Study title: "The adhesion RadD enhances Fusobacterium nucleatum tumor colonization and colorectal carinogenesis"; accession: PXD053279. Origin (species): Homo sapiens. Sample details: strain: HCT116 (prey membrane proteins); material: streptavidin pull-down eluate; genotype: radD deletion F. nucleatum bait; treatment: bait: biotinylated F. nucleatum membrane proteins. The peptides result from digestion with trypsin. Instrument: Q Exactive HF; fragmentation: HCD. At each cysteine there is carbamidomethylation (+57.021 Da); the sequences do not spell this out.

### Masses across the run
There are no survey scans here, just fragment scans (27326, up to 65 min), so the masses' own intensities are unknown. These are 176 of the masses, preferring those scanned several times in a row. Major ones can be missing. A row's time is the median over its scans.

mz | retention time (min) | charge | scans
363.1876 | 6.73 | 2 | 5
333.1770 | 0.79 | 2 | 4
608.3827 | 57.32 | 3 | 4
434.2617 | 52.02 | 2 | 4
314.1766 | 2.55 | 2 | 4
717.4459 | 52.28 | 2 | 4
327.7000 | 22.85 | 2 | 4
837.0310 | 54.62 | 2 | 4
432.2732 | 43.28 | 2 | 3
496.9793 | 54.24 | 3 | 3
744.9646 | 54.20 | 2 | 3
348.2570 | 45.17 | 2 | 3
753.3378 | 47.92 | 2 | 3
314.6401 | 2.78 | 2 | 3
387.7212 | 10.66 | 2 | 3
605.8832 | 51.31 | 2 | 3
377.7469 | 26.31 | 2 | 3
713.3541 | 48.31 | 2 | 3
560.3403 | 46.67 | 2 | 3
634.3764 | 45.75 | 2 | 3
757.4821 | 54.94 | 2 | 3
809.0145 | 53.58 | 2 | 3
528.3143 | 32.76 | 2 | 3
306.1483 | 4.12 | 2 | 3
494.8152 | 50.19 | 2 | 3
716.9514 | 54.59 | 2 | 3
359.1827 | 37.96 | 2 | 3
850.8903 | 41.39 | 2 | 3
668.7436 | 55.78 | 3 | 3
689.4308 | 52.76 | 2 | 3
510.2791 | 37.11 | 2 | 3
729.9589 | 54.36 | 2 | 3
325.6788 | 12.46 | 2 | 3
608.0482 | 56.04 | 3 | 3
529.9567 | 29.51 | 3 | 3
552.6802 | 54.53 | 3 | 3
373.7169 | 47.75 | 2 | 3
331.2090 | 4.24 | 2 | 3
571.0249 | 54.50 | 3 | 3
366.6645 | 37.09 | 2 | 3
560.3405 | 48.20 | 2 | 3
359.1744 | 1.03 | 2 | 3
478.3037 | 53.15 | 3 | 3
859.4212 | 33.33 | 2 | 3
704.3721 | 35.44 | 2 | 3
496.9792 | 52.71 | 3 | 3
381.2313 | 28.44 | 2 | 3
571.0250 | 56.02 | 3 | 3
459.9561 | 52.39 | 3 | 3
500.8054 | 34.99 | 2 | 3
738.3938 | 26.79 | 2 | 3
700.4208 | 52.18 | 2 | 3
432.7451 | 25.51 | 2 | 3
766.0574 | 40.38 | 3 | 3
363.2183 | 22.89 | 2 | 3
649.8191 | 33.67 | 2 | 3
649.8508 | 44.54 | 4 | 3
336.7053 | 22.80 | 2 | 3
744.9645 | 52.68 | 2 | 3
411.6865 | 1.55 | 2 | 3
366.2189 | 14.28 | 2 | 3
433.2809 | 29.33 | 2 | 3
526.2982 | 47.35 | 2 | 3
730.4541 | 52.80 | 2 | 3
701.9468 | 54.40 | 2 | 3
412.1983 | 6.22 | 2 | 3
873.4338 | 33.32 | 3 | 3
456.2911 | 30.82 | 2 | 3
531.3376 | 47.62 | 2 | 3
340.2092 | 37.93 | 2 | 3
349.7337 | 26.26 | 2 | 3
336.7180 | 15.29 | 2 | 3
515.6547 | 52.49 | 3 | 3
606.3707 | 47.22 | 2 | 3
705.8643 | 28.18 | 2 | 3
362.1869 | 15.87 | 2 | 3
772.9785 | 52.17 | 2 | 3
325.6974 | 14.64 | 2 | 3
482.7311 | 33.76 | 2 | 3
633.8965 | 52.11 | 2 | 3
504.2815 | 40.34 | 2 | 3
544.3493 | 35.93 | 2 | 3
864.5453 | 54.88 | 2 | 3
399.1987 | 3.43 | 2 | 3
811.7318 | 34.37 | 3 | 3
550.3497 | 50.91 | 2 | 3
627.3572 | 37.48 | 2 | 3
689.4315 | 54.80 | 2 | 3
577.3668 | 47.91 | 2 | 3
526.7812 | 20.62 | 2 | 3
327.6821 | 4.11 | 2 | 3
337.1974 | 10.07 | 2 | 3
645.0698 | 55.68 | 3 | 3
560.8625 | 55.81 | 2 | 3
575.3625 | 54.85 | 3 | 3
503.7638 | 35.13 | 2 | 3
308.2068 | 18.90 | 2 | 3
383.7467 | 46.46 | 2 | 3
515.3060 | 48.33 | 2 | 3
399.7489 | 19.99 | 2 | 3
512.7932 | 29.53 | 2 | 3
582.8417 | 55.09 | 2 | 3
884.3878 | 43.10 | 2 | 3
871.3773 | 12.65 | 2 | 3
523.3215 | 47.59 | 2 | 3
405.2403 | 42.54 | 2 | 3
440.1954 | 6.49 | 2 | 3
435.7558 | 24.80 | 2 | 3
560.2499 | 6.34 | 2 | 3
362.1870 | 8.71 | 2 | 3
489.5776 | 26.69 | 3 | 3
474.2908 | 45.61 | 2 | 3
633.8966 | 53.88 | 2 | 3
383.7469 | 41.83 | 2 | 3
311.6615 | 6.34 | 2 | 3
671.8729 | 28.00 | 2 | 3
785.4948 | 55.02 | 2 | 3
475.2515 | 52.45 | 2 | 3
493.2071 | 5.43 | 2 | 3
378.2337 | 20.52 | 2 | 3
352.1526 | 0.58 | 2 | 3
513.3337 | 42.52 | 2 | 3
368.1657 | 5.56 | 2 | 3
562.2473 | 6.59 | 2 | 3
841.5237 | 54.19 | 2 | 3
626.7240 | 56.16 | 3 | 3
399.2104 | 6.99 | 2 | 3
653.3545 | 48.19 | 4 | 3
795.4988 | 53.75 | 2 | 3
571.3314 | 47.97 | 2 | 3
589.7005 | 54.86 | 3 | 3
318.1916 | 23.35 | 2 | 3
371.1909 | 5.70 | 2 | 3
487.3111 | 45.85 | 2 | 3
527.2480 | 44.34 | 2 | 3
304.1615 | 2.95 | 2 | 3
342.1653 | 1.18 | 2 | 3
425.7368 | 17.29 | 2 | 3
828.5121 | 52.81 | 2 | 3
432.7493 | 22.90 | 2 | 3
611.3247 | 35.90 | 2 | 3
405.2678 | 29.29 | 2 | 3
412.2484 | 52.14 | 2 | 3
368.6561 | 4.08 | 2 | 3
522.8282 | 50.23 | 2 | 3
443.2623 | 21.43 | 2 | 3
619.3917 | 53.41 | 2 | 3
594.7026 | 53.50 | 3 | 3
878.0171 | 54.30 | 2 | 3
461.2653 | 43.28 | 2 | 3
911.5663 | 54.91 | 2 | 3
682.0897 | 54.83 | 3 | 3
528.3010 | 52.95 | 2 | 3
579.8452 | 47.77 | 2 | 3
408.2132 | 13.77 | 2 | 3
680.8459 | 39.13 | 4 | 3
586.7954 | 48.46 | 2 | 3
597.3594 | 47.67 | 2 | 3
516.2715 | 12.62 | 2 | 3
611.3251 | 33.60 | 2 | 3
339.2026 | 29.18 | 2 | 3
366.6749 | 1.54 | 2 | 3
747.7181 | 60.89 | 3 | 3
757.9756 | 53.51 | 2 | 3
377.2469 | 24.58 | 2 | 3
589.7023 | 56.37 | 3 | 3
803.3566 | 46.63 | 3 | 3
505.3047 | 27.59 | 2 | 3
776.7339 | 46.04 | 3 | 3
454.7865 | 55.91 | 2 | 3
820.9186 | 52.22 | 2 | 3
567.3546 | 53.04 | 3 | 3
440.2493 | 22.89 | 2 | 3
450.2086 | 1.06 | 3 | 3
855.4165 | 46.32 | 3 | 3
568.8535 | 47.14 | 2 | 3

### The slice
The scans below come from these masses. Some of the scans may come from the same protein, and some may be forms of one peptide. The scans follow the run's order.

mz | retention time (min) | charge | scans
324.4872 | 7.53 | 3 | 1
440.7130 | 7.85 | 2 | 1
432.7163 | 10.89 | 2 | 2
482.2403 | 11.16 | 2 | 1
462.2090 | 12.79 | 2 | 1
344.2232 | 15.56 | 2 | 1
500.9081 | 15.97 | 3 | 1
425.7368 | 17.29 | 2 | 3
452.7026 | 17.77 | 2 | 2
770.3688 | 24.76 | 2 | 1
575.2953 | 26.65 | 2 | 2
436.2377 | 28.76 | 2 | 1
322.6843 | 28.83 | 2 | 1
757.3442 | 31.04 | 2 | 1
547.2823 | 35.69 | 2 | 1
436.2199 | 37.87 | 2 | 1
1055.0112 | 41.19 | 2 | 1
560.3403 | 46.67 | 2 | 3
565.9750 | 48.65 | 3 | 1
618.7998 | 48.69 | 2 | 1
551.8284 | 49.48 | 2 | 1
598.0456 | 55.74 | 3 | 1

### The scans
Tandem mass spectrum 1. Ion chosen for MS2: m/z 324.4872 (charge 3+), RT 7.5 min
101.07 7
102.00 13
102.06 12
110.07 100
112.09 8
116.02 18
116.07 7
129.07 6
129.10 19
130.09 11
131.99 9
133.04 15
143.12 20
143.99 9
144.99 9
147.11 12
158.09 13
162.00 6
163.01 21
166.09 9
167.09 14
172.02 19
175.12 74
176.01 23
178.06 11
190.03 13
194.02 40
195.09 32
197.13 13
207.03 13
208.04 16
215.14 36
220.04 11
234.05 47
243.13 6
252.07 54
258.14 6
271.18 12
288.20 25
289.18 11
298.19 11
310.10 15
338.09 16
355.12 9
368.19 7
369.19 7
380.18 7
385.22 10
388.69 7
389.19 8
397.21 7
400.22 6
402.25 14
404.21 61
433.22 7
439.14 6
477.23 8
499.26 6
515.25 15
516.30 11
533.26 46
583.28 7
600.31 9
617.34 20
Call: CGHTNNLR (99%)
From: Ubiquitin-ribosomal protein eL40 fusion protein (UBA52, P62987)
Assignments: 110.07 [H immonium] | 112.09 [R-NH3 immonium] | 133.04 [a1] | 158.09 [y1-NH3] | 175.12 [y1] | 178.06 [b3^2] | 271.18 [y2-NH3] | 288.20 [y2] | 355.12 [b3] | 369.19 [y6-NH3^2] | 385.22 [y3-NH3] | 397.21 [y7-H2O^2] | 402.25 [y3] | 499.26 [y4-NH3] | 600.31 [y5-NH3] | 617.34 [y5]

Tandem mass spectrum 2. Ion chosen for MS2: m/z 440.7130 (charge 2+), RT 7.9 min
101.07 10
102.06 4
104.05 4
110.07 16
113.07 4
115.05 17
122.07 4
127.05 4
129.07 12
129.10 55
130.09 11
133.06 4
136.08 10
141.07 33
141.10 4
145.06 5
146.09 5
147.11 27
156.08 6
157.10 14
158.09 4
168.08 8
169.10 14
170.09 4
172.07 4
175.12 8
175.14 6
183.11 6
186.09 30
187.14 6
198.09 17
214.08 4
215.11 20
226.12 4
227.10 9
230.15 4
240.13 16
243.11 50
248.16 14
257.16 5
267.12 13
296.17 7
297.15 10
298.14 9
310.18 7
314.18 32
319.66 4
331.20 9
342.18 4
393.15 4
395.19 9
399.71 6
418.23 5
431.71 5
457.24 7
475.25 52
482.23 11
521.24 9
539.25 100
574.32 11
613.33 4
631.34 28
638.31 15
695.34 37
Call: GGAGVGSM[Oxidation]TK (99%)
From: Small ribosomal subunit protein eS19 (RPS19, P39019)
Assignments: 101.07 [int(GA-CO)] | 104.05 [M immonium] | 115.05 [b2] | 127.05 [int(GS-H2O)] | 129.07 [int(GA)] | 129.10 [y1-H2O] | 130.09 [y1-NH3] | 145.06 [int(GS)] | 147.11 [y1] | 157.10 [int(GV)] | 158.09 [a3] | 168.08 [b3-H2O] | 186.09 [b3] | 215.11 [a4] | 230.15 [y2-H2O] | 243.11 [b4] | 248.16 [y2] | 314.18 [a5] | 319.66 [y6^2] | 331.20 [y3-CH4SO] | 342.18 [b5] | 393.15 [int(GSM[Oxidation]T)] | 395.19 [y3] | 418.23 [y4-CH4SO] | 431.71 [precursor-H2O^2] | 475.25 [y5-CH4SO] | 482.23 [y4] | 521.24 [y5-H2O] | 539.25 [y5] | 574.32 [y6-CH4SO] | 631.34 [y7-CH4SO] | 638.31 [y6] | 695.34 [y7]

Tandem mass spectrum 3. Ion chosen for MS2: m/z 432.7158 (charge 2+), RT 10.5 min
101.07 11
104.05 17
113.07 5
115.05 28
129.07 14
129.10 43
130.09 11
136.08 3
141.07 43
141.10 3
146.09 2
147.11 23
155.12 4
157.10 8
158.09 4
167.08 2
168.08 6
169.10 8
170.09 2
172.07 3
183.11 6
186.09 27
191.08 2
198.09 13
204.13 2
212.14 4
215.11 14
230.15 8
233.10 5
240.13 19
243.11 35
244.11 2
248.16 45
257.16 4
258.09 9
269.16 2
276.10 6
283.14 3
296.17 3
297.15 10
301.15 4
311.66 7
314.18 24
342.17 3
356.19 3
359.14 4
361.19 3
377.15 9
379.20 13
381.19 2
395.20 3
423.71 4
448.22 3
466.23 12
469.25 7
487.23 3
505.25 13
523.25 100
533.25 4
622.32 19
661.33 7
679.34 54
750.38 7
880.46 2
Relative to scan 2, this peptide measures about 15.99 Da lighter. Shared peaks include scan 2's b2, b3, b4, y1 and y2. Moved by the same mass, divided by the ion's charge: that scan's y3 to 379.20, y4 to 466.23, y5 to 523.25, y6 to 622.32, y6^2 to 311.66.
Call: GGAGVGSMTK (99%)
From: Small ribosomal subunit protein eS19 (RPS19, P39019)
Assignments: 101.07 [int(GA-CO)] | 104.05 [M immonium] | 115.05 [b2] | 129.07 [int(GA)] | 129.10 [y1-H2O] | 130.09 [y1-NH3] | 147.11 [y1] | 157.10 [int(GV)] | 158.09 [a3] | 168.08 [b3-H2O] | 186.09 [b3] | 215.11 [a4] | 230.15 [y2-H2O] | 233.10 [int(MT)] | 243.11 [b4] | 248.16 [y2] | 258.09 [int(GSM-H2O)] | 276.10 [int(GSM)] | 301.15 [int(GVGS)] | 311.66 [y6^2] | 361.19 [y3-H2O] | 377.15 [int(GSMT)] | 379.20 [y3] | 381.19 [b6-H2O] | 395.20 [y9-H2O^2] | 423.71 [precursor-H2O^2] | 448.22 [y4-H2O] | 466.23 [y4] | 505.25 [y5-H2O] | 523.25 [y5] | 622.32 [y6] | 661.33 [y7-H2O] | 679.34 [y7] | 750.38 [y8]

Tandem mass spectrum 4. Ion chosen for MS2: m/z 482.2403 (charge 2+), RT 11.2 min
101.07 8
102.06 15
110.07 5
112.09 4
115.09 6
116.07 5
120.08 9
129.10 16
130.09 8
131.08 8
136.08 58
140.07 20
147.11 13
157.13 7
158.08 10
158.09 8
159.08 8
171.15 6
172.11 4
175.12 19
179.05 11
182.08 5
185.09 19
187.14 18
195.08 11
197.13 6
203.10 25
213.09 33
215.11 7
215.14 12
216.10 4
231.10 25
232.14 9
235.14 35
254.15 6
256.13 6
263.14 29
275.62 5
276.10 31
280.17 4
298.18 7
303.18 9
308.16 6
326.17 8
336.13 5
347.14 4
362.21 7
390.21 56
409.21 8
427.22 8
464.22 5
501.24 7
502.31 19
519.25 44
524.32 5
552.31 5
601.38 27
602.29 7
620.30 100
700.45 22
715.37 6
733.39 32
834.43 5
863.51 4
Call: ETITESAGR (99%)
From: Calcium load-activated calcium channel (TMCO1, Q9UM00)
Assignments: 102.06 [a1] | 112.09 [R-NH3 immonium] | 131.08 [int(SA-CO)] | 158.09 [y1-NH3] | 159.08 [int(SA)] | 175.12 [y1] | 187.14 [int(TI-CO)] | 197.13 [int(TI-H2O)] | 203.10 [a2] | 213.09 [b2-H2O] | 215.11 [y2-NH3] | 215.14 [int(TI)] | 216.10 [int(SAG)] | 231.10 [b2] | 232.14 [y2] | 303.18 [y3] | 326.17 [b3-H2O] | 390.21 [y4] | 409.21 [y8-NH3^2] | 427.22 [b4-H2O] | 501.24 [y5-H2O] | 519.25 [y5] | 602.29 [y6-H2O] | 620.30 [y6] | 715.37 [y7-H2O] | 733.39 [y7] | 834.43 [y8]

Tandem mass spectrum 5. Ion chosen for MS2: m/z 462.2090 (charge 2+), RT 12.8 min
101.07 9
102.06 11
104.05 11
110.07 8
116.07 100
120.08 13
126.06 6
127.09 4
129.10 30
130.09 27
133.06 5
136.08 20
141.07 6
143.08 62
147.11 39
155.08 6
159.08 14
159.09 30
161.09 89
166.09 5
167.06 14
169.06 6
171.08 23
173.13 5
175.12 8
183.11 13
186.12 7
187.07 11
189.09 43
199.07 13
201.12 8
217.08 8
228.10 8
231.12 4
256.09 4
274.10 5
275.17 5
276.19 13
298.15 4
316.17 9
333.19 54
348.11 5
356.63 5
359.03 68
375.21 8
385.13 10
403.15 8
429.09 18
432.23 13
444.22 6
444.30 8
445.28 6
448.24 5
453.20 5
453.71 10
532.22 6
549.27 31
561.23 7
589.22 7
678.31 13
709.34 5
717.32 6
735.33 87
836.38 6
Call: STGESEWK (99%)
From: Complement component 1 Q subcomponent-binding protein, mitochondrial (C1QBP, Q07021)
Assignments: 102.06 [E immonium] | 129.10 [y1-H2O] | 130.09 [y1-NH3] | 141.07 [int(TG-H2O)] | 147.11 [y1] | 159.08 [int(TG)] | 159.09 [W immonium] | 161.09 [a2] | 169.06 [int(GE-H2O)] | 171.08 [b2-H2O] | 187.07 [int(GE)] | 189.09 [b2] | 199.07 [int(ES-H2O)] | 217.08 [int(ES)] | 228.10 [b3-H2O] | 256.09 [int(GES-H2O)] | 274.10 [int(GES)] | 316.17 [y2-NH3] | 333.19 [y2] | 403.15 [int(GESE)] | 444.22 [y3-H2O] | 453.20 [precursor-H2O^2] | 549.27 [y4] | 678.31 [y5] | 717.32 [y6-H2O] | 735.33 [y6] | 836.38 [y7]

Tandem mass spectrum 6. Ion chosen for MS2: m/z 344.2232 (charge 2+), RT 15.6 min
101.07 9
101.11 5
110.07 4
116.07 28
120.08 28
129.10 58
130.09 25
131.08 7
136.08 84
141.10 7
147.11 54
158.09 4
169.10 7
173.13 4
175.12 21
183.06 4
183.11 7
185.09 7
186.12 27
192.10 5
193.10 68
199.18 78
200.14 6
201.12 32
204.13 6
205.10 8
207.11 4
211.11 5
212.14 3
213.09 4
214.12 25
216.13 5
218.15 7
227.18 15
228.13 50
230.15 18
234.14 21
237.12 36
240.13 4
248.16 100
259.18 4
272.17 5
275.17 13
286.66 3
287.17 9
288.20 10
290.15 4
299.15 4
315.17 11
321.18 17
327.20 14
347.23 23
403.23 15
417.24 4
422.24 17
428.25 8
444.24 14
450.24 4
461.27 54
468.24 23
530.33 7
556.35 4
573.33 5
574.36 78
Call: LIGGISK (90%)
From: Major facilitator superfamily domain-containing protein 10 (MFSD10, Q14728) (or a close relative)
Assignments: 101.11 [K immonium] | 129.10 [y1-H2O] | 130.09 [y1-NH3] | 147.11 [y1] | 199.18 [a2] | 216.13 [y2-H2O] | 227.18 [b2] | 228.13 [int(IGG)] | 234.14 [y2] | 315.17 [int(GGIS)] | 347.23 [y3] | 444.24 [y5-NH3] | 461.27 [y5] | 556.35 [y6-H2O] | 574.36 [y6]

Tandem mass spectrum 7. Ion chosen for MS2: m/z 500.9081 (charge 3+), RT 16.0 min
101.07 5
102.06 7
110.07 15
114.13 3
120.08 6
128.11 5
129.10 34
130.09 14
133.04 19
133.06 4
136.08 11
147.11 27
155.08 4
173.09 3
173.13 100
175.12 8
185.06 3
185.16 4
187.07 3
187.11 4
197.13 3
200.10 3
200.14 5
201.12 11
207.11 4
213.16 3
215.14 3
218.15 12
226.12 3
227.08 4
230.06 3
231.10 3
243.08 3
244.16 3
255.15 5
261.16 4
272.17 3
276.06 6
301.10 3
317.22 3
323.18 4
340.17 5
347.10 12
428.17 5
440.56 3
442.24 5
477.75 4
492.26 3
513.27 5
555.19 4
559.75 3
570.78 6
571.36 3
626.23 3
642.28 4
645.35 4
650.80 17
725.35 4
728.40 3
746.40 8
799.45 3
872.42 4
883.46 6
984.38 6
Call: SLCDAAHAQTEVAK (99%)
From: Mitochondrial import receptor subunit TOM70 (TOMM70, O94826)
Assignments: 101.07 [Q immonium] | 102.06 [E immonium] | 110.07 [H immonium] | 129.10 [y1-H2O] | 130.09 [y1-NH3] | 133.04 [C(cam) immonium] | 147.11 [y1] | 173.13 [a2] | 187.07 [int(DA)] | 200.10 [int(AQ)] | 200.14 [y2-H2O] | 201.12 [b2] | 218.15 [y2] | 231.10 [int(TE)] | 276.06 [int(CD)] | 317.22 [y3] | 347.10 [int(CDA)] | 442.24 [y8^2] | 477.75 [y9^2] | 513.27 [y10^2] | 570.78 [y11^2] | 642.28 [b12^2] | 650.80 [y12^2] | 728.40 [y7-H2O] | 746.40 [y7] | 883.46 [y8]

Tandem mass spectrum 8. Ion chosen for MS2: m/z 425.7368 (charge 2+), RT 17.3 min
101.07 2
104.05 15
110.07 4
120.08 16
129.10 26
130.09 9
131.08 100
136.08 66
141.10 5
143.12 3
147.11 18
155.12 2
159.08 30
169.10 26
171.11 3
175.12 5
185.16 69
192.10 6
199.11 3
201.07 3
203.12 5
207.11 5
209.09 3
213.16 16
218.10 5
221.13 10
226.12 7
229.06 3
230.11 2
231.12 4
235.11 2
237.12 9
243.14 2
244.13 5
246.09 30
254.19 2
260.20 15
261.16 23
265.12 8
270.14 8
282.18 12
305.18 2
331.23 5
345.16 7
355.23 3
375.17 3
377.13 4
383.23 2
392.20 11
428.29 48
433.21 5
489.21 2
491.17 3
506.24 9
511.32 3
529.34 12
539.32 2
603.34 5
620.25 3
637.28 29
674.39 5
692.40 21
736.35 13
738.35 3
Call: SAYTPAIK (99%)
Assignments: 129.10 [y1-H2O] | 130.09 [y1-NH3] | 131.08 [a2] | 136.08 [Y immonium] | 141.10 [int(PA-CO)] | 147.11 [y1] | 159.08 [b2] | 169.10 [int(PA)] | 171.11 [int(TP-CO)] | 199.11 [int(TP)] | 207.11 [int(AY-CO)] | 235.11 [int(AY)] | 237.12 [int(YT-CO)] | 260.20 [y2] | 265.12 [int(YT)] | 270.14 [int(TPA)] | 282.18 [int(PAI)] | 331.23 [y3] | 383.23 [int(TPAI)] | 428.29 [y4] | 433.21 [int(AYTP)] | 511.32 [y5-H2O] | 529.34 [y5] | 674.39 [y6-H2O] | 692.40 [y6]

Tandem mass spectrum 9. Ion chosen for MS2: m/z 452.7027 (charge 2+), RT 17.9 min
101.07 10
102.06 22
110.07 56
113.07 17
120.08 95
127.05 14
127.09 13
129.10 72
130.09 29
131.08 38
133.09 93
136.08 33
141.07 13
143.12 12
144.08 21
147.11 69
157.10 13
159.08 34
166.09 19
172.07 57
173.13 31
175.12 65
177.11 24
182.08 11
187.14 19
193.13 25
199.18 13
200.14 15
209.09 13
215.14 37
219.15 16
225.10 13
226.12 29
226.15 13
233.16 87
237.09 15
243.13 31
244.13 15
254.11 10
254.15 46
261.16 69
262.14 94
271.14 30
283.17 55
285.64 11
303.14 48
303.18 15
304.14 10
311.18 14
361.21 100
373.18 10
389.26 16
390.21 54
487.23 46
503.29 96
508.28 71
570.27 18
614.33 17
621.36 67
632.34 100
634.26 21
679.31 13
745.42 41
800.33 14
Call: NGVM[Oxidation]PSHF (75%)
From: Small ribosomal subunit protein eS19 (RPS19, P39019), if the peptide is right
Assignments: 110.07 [H immonium] | 120.08 [F immonium] | 144.08 [a2] | 166.09 [y1] | 172.07 [b2] | 254.11 [b3-NH3] | 271.14 [b3] | 303.14 [y2] | 487.23 [y4] | 570.27 [y5-CH4SO]

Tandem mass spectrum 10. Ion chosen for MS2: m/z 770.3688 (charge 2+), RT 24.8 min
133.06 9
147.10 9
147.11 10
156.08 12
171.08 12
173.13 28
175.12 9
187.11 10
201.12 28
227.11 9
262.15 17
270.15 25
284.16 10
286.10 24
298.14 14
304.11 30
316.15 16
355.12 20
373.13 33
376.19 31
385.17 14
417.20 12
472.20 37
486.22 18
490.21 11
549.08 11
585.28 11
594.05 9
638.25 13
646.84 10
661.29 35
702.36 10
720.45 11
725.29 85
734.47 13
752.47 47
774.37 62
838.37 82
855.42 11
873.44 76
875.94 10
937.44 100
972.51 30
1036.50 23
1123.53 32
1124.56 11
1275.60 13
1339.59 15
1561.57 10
Call: ISDTSVVLSM[Oxidation]DNSR (99%)
From: Keratin, type II cytoskeletal 8 (KRT8, P05787) (or a close relative)
Assignments: 173.13 [a2] | 175.12 [y1] | 187.11 [int(SV)] | 201.12 [b2] | 262.15 [y2] | 286.10 [int(SDT-H2O)] | 298.14 [b3-H2O] | 304.11 [int(SDT)] | 316.15 [b3] | 376.19 [y3] | 417.20 [b4] | 486.22 [b5-H2O] | 585.28 [b6-H2O] | 638.25 [y5] | 661.29 [y6-CH4SO] | 702.36 [b7] | 725.29 [y6] | 774.37 [y7-CH4SO] | 838.37 [y7] | 873.44 [y8-CH4SO] | 937.44 [y8] | 972.51 [y9-CH4SO] | 1036.50 [y9] | 1123.53 [y10] | 1339.59 [y12]

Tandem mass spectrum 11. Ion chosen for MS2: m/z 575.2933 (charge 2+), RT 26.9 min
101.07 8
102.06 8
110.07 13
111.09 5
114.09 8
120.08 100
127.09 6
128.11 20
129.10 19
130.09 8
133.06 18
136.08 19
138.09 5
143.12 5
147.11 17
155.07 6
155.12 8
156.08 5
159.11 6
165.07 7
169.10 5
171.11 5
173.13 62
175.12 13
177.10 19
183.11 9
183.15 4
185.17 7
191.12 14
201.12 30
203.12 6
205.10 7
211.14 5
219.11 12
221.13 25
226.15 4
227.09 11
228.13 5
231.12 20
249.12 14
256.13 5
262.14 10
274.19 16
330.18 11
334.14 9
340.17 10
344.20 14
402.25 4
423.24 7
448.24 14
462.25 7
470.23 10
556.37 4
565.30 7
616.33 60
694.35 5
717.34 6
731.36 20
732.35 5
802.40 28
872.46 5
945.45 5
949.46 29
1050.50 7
Call: VTFADPASVDK (99%)
From: RNA-binding protein Musashi homolog 2 (MSI2, Q96DH6)
Assignments: 120.08 [F immonium] | 129.10 [y1-H2O] | 130.09 [y1-NH3] | 147.11 [y1] | 169.10 [int(PA)] | 173.13 [a2] | 183.11 [b2-H2O] | 191.12 [int(FA-CO)] | 201.12 [b2] | 219.11 [int(FA)] | 221.13 [int(TF-CO)] | 249.12 [int(TF)] | 256.13 [int(PAS)] | 262.14 [y2] | 330.18 [b3-H2O] | 334.14 [int(FAD)] | 448.24 [y4] | 470.23 [int(PASVD)] | 616.33 [y6] | 731.36 [y7] | 802.40 [y8] | 949.46 [y9] | 1050.50 [y10]

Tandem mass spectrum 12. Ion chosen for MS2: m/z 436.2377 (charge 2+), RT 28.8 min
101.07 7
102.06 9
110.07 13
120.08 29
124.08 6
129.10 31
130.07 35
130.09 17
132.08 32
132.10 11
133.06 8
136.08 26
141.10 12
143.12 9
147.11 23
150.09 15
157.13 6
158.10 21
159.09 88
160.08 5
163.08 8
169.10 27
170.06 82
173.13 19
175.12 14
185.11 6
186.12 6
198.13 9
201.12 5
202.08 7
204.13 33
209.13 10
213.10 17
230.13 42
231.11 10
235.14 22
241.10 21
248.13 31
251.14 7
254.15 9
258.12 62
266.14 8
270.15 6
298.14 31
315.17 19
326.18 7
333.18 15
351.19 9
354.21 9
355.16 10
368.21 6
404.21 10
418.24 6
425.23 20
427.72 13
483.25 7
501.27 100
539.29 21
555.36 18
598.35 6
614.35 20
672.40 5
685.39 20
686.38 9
Call: WAIPAEGK (99%)
From: Mitochondrial thiamine pyrophosphate carrier (SLC25A19, Q9HC21)
Assignments: 102.06 [E immonium] | 129.10 [y1-H2O] | 130.09 [y1-NH3] | 141.10 [int(PA-CO)] | 147.11 [y1] | 159.09 [W immonium] | 169.10 [int(PA)] | 186.12 [y2-H2O] | 204.13 [y2] | 230.13 [a2] | 251.14 [y5^2] | 258.12 [b2] | 298.14 [int(PAE)] | 315.17 [y3-H2O] | 333.18 [y3] | 355.16 [int(PAEG)] | 404.21 [y4] | 427.72 [precursor-NH3^2] | 483.25 [y5-H2O] | 501.27 [y5] | 614.35 [y6] | 685.39 [y7]

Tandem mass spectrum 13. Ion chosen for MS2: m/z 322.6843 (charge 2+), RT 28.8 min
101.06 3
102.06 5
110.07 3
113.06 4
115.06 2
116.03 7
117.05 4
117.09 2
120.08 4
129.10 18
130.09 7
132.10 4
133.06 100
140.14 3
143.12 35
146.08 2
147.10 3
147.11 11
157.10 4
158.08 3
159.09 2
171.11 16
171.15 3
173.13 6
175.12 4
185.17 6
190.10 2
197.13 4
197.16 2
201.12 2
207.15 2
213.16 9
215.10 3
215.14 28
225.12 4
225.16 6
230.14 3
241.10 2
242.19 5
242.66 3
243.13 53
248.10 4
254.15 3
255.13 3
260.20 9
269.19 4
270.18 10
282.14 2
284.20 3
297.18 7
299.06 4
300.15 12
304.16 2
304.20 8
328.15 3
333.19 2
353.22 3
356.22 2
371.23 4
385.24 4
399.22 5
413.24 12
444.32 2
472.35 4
Call: no confident match

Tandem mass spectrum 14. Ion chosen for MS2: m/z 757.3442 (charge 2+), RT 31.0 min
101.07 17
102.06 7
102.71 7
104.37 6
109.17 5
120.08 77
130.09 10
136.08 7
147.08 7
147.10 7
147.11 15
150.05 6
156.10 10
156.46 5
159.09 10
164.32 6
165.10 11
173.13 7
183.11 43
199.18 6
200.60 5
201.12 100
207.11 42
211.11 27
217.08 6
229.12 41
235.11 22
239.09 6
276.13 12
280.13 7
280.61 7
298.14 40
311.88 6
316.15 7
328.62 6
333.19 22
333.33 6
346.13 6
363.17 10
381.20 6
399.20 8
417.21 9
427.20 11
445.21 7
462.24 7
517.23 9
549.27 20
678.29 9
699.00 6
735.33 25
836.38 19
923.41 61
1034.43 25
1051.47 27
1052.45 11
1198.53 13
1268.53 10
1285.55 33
Against scan 5, this peptide measures about 590.27 Da heavier. The peaks in common include that scan's y1, y2, y4 and y6.
Call: EVSFQSTGESEWK (99%)
From: Complement component 1 Q subcomponent-binding protein, mitochondrial (C1QBP, Q07021)
Assignments: 101.07 [Q immonium] | 102.06 [a1] | 120.08 [F immonium] | 130.09 [y1-NH3] | 147.11 [y1] | 159.09 [W immonium] | 201.12 [a2] | 207.11 [int(SF-CO)] | 211.11 [b2-H2O] | 217.08 [int(ES)] | 229.12 [b2] | 235.11 [int(SF)] | 276.13 [int(FQ)] | 298.14 [b3-H2O] | 316.15 [b3] | 333.19 [y2] | 346.13 [int(ESE)] | 363.17 [int(SFQ)] | 445.21 [b4-H2O] | 517.23 [y9-H2O^2] | 549.27 [y4] | 735.33 [y6] | 836.38 [b8] | 923.41 [y8] | 1051.47 [y9] | 1052.45 [b10] | 1198.53 [y10] | 1268.53 [y11-NH3]

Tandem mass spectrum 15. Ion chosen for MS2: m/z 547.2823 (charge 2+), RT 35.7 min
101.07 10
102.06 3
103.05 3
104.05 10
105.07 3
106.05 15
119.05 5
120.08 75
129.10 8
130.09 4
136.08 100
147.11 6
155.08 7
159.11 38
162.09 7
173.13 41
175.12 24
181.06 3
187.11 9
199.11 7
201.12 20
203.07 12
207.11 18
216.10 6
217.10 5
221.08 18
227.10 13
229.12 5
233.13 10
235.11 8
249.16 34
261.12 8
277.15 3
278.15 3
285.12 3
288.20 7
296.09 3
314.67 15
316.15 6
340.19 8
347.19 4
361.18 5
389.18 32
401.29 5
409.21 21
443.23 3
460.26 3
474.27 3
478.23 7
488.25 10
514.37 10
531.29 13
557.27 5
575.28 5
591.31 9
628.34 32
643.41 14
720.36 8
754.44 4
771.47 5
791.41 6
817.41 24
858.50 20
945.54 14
Call: YLPELMAEK (90%)
From: KH domain-containing, RNA-binding, signal transduction-associated protein 1 (KHDRBS1, Q07666) (or a close relative)
Assignments: 102.06 [E immonium] | 104.05 [M immonium] | 129.10 [y1-H2O] | 130.09 [y1-NH3] | 136.08 [Y immonium] | 147.11 [y1] | 249.16 [a2] | 277.15 [b2] | 340.19 [int(LPE)] | 347.19 [y3] | 409.21 [y7^2] | 478.23 [y4] | 591.31 [y5] | 720.36 [y6] | 817.41 [y7]

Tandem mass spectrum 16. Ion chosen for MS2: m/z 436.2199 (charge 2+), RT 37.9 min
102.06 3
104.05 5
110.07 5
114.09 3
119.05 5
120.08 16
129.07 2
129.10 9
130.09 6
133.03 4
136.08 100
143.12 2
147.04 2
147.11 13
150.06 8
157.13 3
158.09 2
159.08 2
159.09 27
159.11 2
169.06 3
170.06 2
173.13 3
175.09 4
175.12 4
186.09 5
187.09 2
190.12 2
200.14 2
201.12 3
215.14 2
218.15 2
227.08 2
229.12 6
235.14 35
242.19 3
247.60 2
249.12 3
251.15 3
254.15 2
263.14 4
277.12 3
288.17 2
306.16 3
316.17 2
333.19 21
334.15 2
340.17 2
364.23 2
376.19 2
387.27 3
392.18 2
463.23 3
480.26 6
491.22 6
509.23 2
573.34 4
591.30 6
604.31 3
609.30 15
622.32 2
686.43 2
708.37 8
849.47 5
Call: YVEFTGR (98%)
From: Transmembrane protein 106B (TMEM106B, Q9NUM4) (or a close relative)
Assignments: 102.06 [E immonium] | 120.08 [F immonium] | 136.08 [Y immonium] | 158.09 [y1-NH3] | 175.12 [y1] | 201.12 [int(VE-CO)] | 229.12 [int(VE)] | 235.14 [a2] | 249.12 [int(FT)] | 263.14 [b2] | 277.12 [int(EF)] | 316.17 [y3-NH3] | 333.19 [y3] | 376.19 [int(VEF)] | 392.18 [b3] | 463.23 [y4-NH3] | 480.26 [y4] | 591.30 [y5-H2O] | 609.30 [y5] | 708.37 [y6]

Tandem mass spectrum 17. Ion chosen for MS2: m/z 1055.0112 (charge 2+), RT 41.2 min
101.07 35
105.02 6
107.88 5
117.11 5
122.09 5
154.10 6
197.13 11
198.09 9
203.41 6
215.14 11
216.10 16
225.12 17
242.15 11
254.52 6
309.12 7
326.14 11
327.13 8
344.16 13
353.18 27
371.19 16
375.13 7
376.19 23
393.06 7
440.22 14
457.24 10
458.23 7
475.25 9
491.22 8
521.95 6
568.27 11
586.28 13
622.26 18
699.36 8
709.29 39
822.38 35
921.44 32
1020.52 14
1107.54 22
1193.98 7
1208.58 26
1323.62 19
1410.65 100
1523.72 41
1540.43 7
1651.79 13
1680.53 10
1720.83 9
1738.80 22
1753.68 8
Call: ELQSQISDTSVVLSMDNSR (99%)
From: Keratin, type II cytoskeletal 8 (KRT8, P05787) (or a close relative)
Assignments: 101.07 [Q immonium] | 198.09 [int(QS-H2O)] | 215.14 [a2] | 216.10 [int(QS)] | 225.12 [b2-H2O] | 242.15 [int(LQ)] | 326.14 [int(QSQ-H2O)] | 344.16 [int(QSQ)] | 353.18 [b3-H2O] | 371.19 [b3] | 376.19 [y3] | 440.22 [b4-H2O] | 457.24 [int(LQSQ)] | 458.23 [b4] | 491.22 [y4] | 568.27 [b5-H2O] | 586.28 [b5] | 622.26 [y5] | 699.36 [b6] | 709.29 [y6] | 822.38 [y7] | 921.44 [y8] | 1020.52 [y9] | 1107.54 [y10] | 1208.58 [y11] | 1323.62 [y12] | 1410.65 [y13] | 1523.72 [y14] | 1651.79 [y15] | 1720.83 [y16-H2O] | 1738.80 [y16]

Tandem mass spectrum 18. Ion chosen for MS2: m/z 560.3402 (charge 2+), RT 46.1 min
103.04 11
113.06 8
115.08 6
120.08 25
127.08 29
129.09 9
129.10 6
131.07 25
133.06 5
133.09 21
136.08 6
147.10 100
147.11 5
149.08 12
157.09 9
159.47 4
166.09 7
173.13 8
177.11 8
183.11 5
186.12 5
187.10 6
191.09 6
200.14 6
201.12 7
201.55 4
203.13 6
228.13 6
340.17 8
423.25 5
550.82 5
Call: unidentified

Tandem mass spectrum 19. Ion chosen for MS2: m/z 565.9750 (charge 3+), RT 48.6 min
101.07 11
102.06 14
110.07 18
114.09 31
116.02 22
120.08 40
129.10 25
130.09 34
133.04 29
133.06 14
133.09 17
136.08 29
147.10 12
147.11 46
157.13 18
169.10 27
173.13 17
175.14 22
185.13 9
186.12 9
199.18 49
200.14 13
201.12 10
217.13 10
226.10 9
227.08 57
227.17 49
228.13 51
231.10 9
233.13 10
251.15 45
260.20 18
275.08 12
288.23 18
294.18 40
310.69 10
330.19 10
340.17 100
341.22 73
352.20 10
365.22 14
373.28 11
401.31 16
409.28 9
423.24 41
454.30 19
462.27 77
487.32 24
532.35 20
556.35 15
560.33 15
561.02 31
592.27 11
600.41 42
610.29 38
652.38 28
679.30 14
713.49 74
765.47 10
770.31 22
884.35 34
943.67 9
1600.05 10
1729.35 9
Call: LHTEECNVLINLLK (99%)
From: COX assembly mitochondrial protein 2 homolog (CMC2, Q9NRP2)
Assignments: 102.06 [E immonium] | 110.07 [H immonium] | 129.10 [y1-H2O] | 130.09 [y1-NH3] | 133.04 [C(cam) immonium] | 147.11 [y1] | 251.15 [b2] | 260.20 [y2] | 341.22 [int(LIN)] | 352.20 [b3] | 373.28 [y3] | 454.30 [int(LINL)] | 487.32 [y4] | 592.27 [b5-H2O] | 600.41 [y5] | 610.29 [b5] | 713.49 [y6] | 770.31 [b6] | 884.35 [b7]

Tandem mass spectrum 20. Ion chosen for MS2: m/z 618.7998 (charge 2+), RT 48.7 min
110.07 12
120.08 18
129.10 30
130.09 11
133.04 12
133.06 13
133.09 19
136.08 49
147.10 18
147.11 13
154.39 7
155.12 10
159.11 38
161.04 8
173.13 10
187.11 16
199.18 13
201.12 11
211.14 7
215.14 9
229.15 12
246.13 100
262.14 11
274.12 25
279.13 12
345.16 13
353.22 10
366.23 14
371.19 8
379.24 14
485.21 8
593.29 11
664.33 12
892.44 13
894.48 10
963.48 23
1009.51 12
Call: CLADLASLMDK (99%)
From: Small ribosomal subunit protein mS27 (MRPS27, Q92552)
Assignments: 129.10 [y1-H2O] | 130.09 [y1-NH3] | 133.04 [a1] | 147.11 [y1] | 246.13 [a2] | 262.14 [y2] | 274.12 [b2] | 345.16 [b3] | 371.19 [int(ADLA)] | 593.29 [y5] | 664.33 [y6] | 892.44 [y8] | 963.48 [y9]

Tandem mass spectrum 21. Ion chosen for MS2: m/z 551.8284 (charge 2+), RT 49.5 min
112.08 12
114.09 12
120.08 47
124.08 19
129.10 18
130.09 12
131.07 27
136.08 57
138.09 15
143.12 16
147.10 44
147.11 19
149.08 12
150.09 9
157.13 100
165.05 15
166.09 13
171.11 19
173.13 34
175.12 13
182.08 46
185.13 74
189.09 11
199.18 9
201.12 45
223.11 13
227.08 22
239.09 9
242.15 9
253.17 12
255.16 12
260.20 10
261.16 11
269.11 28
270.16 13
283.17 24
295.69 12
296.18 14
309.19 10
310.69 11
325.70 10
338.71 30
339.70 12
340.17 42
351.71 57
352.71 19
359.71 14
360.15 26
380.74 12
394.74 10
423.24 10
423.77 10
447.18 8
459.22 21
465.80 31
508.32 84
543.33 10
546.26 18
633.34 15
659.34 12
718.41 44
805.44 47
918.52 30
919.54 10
Call: ALISPFDVIK (80%)
From: Mitochondrial thiamine pyrophosphate carrier (SLC25A19, Q9HC21), if the peptide is right
Assignments: 120.08 [F immonium] | 129.10 [y1-H2O] | 130.09 [y1-NH3] | 147.11 [y1] | 157.13 [a2] | 185.13 [b2] | 260.20 [y2] | 359.71 [y6^2] | 360.15 [int(PFD)] | 447.18 [int(SPFD)] | 459.22 [int(PFDV)] | 718.41 [y6] | 805.44 [y7] | 918.52 [y8]

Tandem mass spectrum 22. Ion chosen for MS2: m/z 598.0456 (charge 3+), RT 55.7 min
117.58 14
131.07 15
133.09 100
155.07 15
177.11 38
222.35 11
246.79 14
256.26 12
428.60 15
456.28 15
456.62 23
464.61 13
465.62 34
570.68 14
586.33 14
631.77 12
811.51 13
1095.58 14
Call: unassigned

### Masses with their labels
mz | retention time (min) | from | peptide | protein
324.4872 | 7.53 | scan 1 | CGHTNNLR | UBA52
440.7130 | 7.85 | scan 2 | GGAGVGSM[Oxidation]TK | RPS19
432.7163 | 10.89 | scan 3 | GGAGVGSMTK | RPS19
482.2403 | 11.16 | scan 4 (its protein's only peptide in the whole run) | ETITESAGR | TMCO1 (rests on one peptide)
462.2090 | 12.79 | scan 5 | STGESEWK | C1QBP
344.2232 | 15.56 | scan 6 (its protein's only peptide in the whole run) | LIGGISK | MFSD10 (or a close relative) (rests on one peptide)
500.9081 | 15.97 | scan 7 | SLCDAAHAQTEVAK | TOMM70
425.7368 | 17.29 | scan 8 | SAYTPAIK | -
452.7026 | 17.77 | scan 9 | NGVM[Oxidation]PSHF (uncertain) | RPS19, if the peptide is right
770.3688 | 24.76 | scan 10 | ISDTSVVLSM[Oxidation]DNSR | KRT8 (or a close relative)
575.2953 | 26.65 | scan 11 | VTFADPASVDK | MSI2
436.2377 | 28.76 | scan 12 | WAIPAEGK | SLC25A19
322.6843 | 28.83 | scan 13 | unknown | -
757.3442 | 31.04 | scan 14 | EVSFQSTGESEWK | C1QBP
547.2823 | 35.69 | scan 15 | YLPELMAEK | KHDRBS1 (or a close relative)
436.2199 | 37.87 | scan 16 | YVEFTGR | TMEM106B (or a close relative)
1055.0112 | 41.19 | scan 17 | ELQSQISDTSVVLSMDNSR | KRT8 (or a close relative)
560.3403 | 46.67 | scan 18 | unknown | -
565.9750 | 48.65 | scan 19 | LHTEECNVLINLLK | CMC2
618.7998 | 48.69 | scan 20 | CLADLASLMDK | MRPS27
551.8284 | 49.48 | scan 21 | ALISPFDVIK (uncertain) | SLC25A19, if the peptide is right
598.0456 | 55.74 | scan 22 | unknown | -

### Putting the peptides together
- Scans 5 and 14: 2 peptides of Complement component 1 Q subcomponent-binding protein, mitochondrial (C1QBP, Q07021). These scans cover residues 208-220 of its 282 residues.
- Scans 10 and 17: 2 peptides of Keratin, type II cytoskeletal 8 (KRT8, P05787). These scans cover residues 234-252 of its 483 residues. Each could also come from a close relative.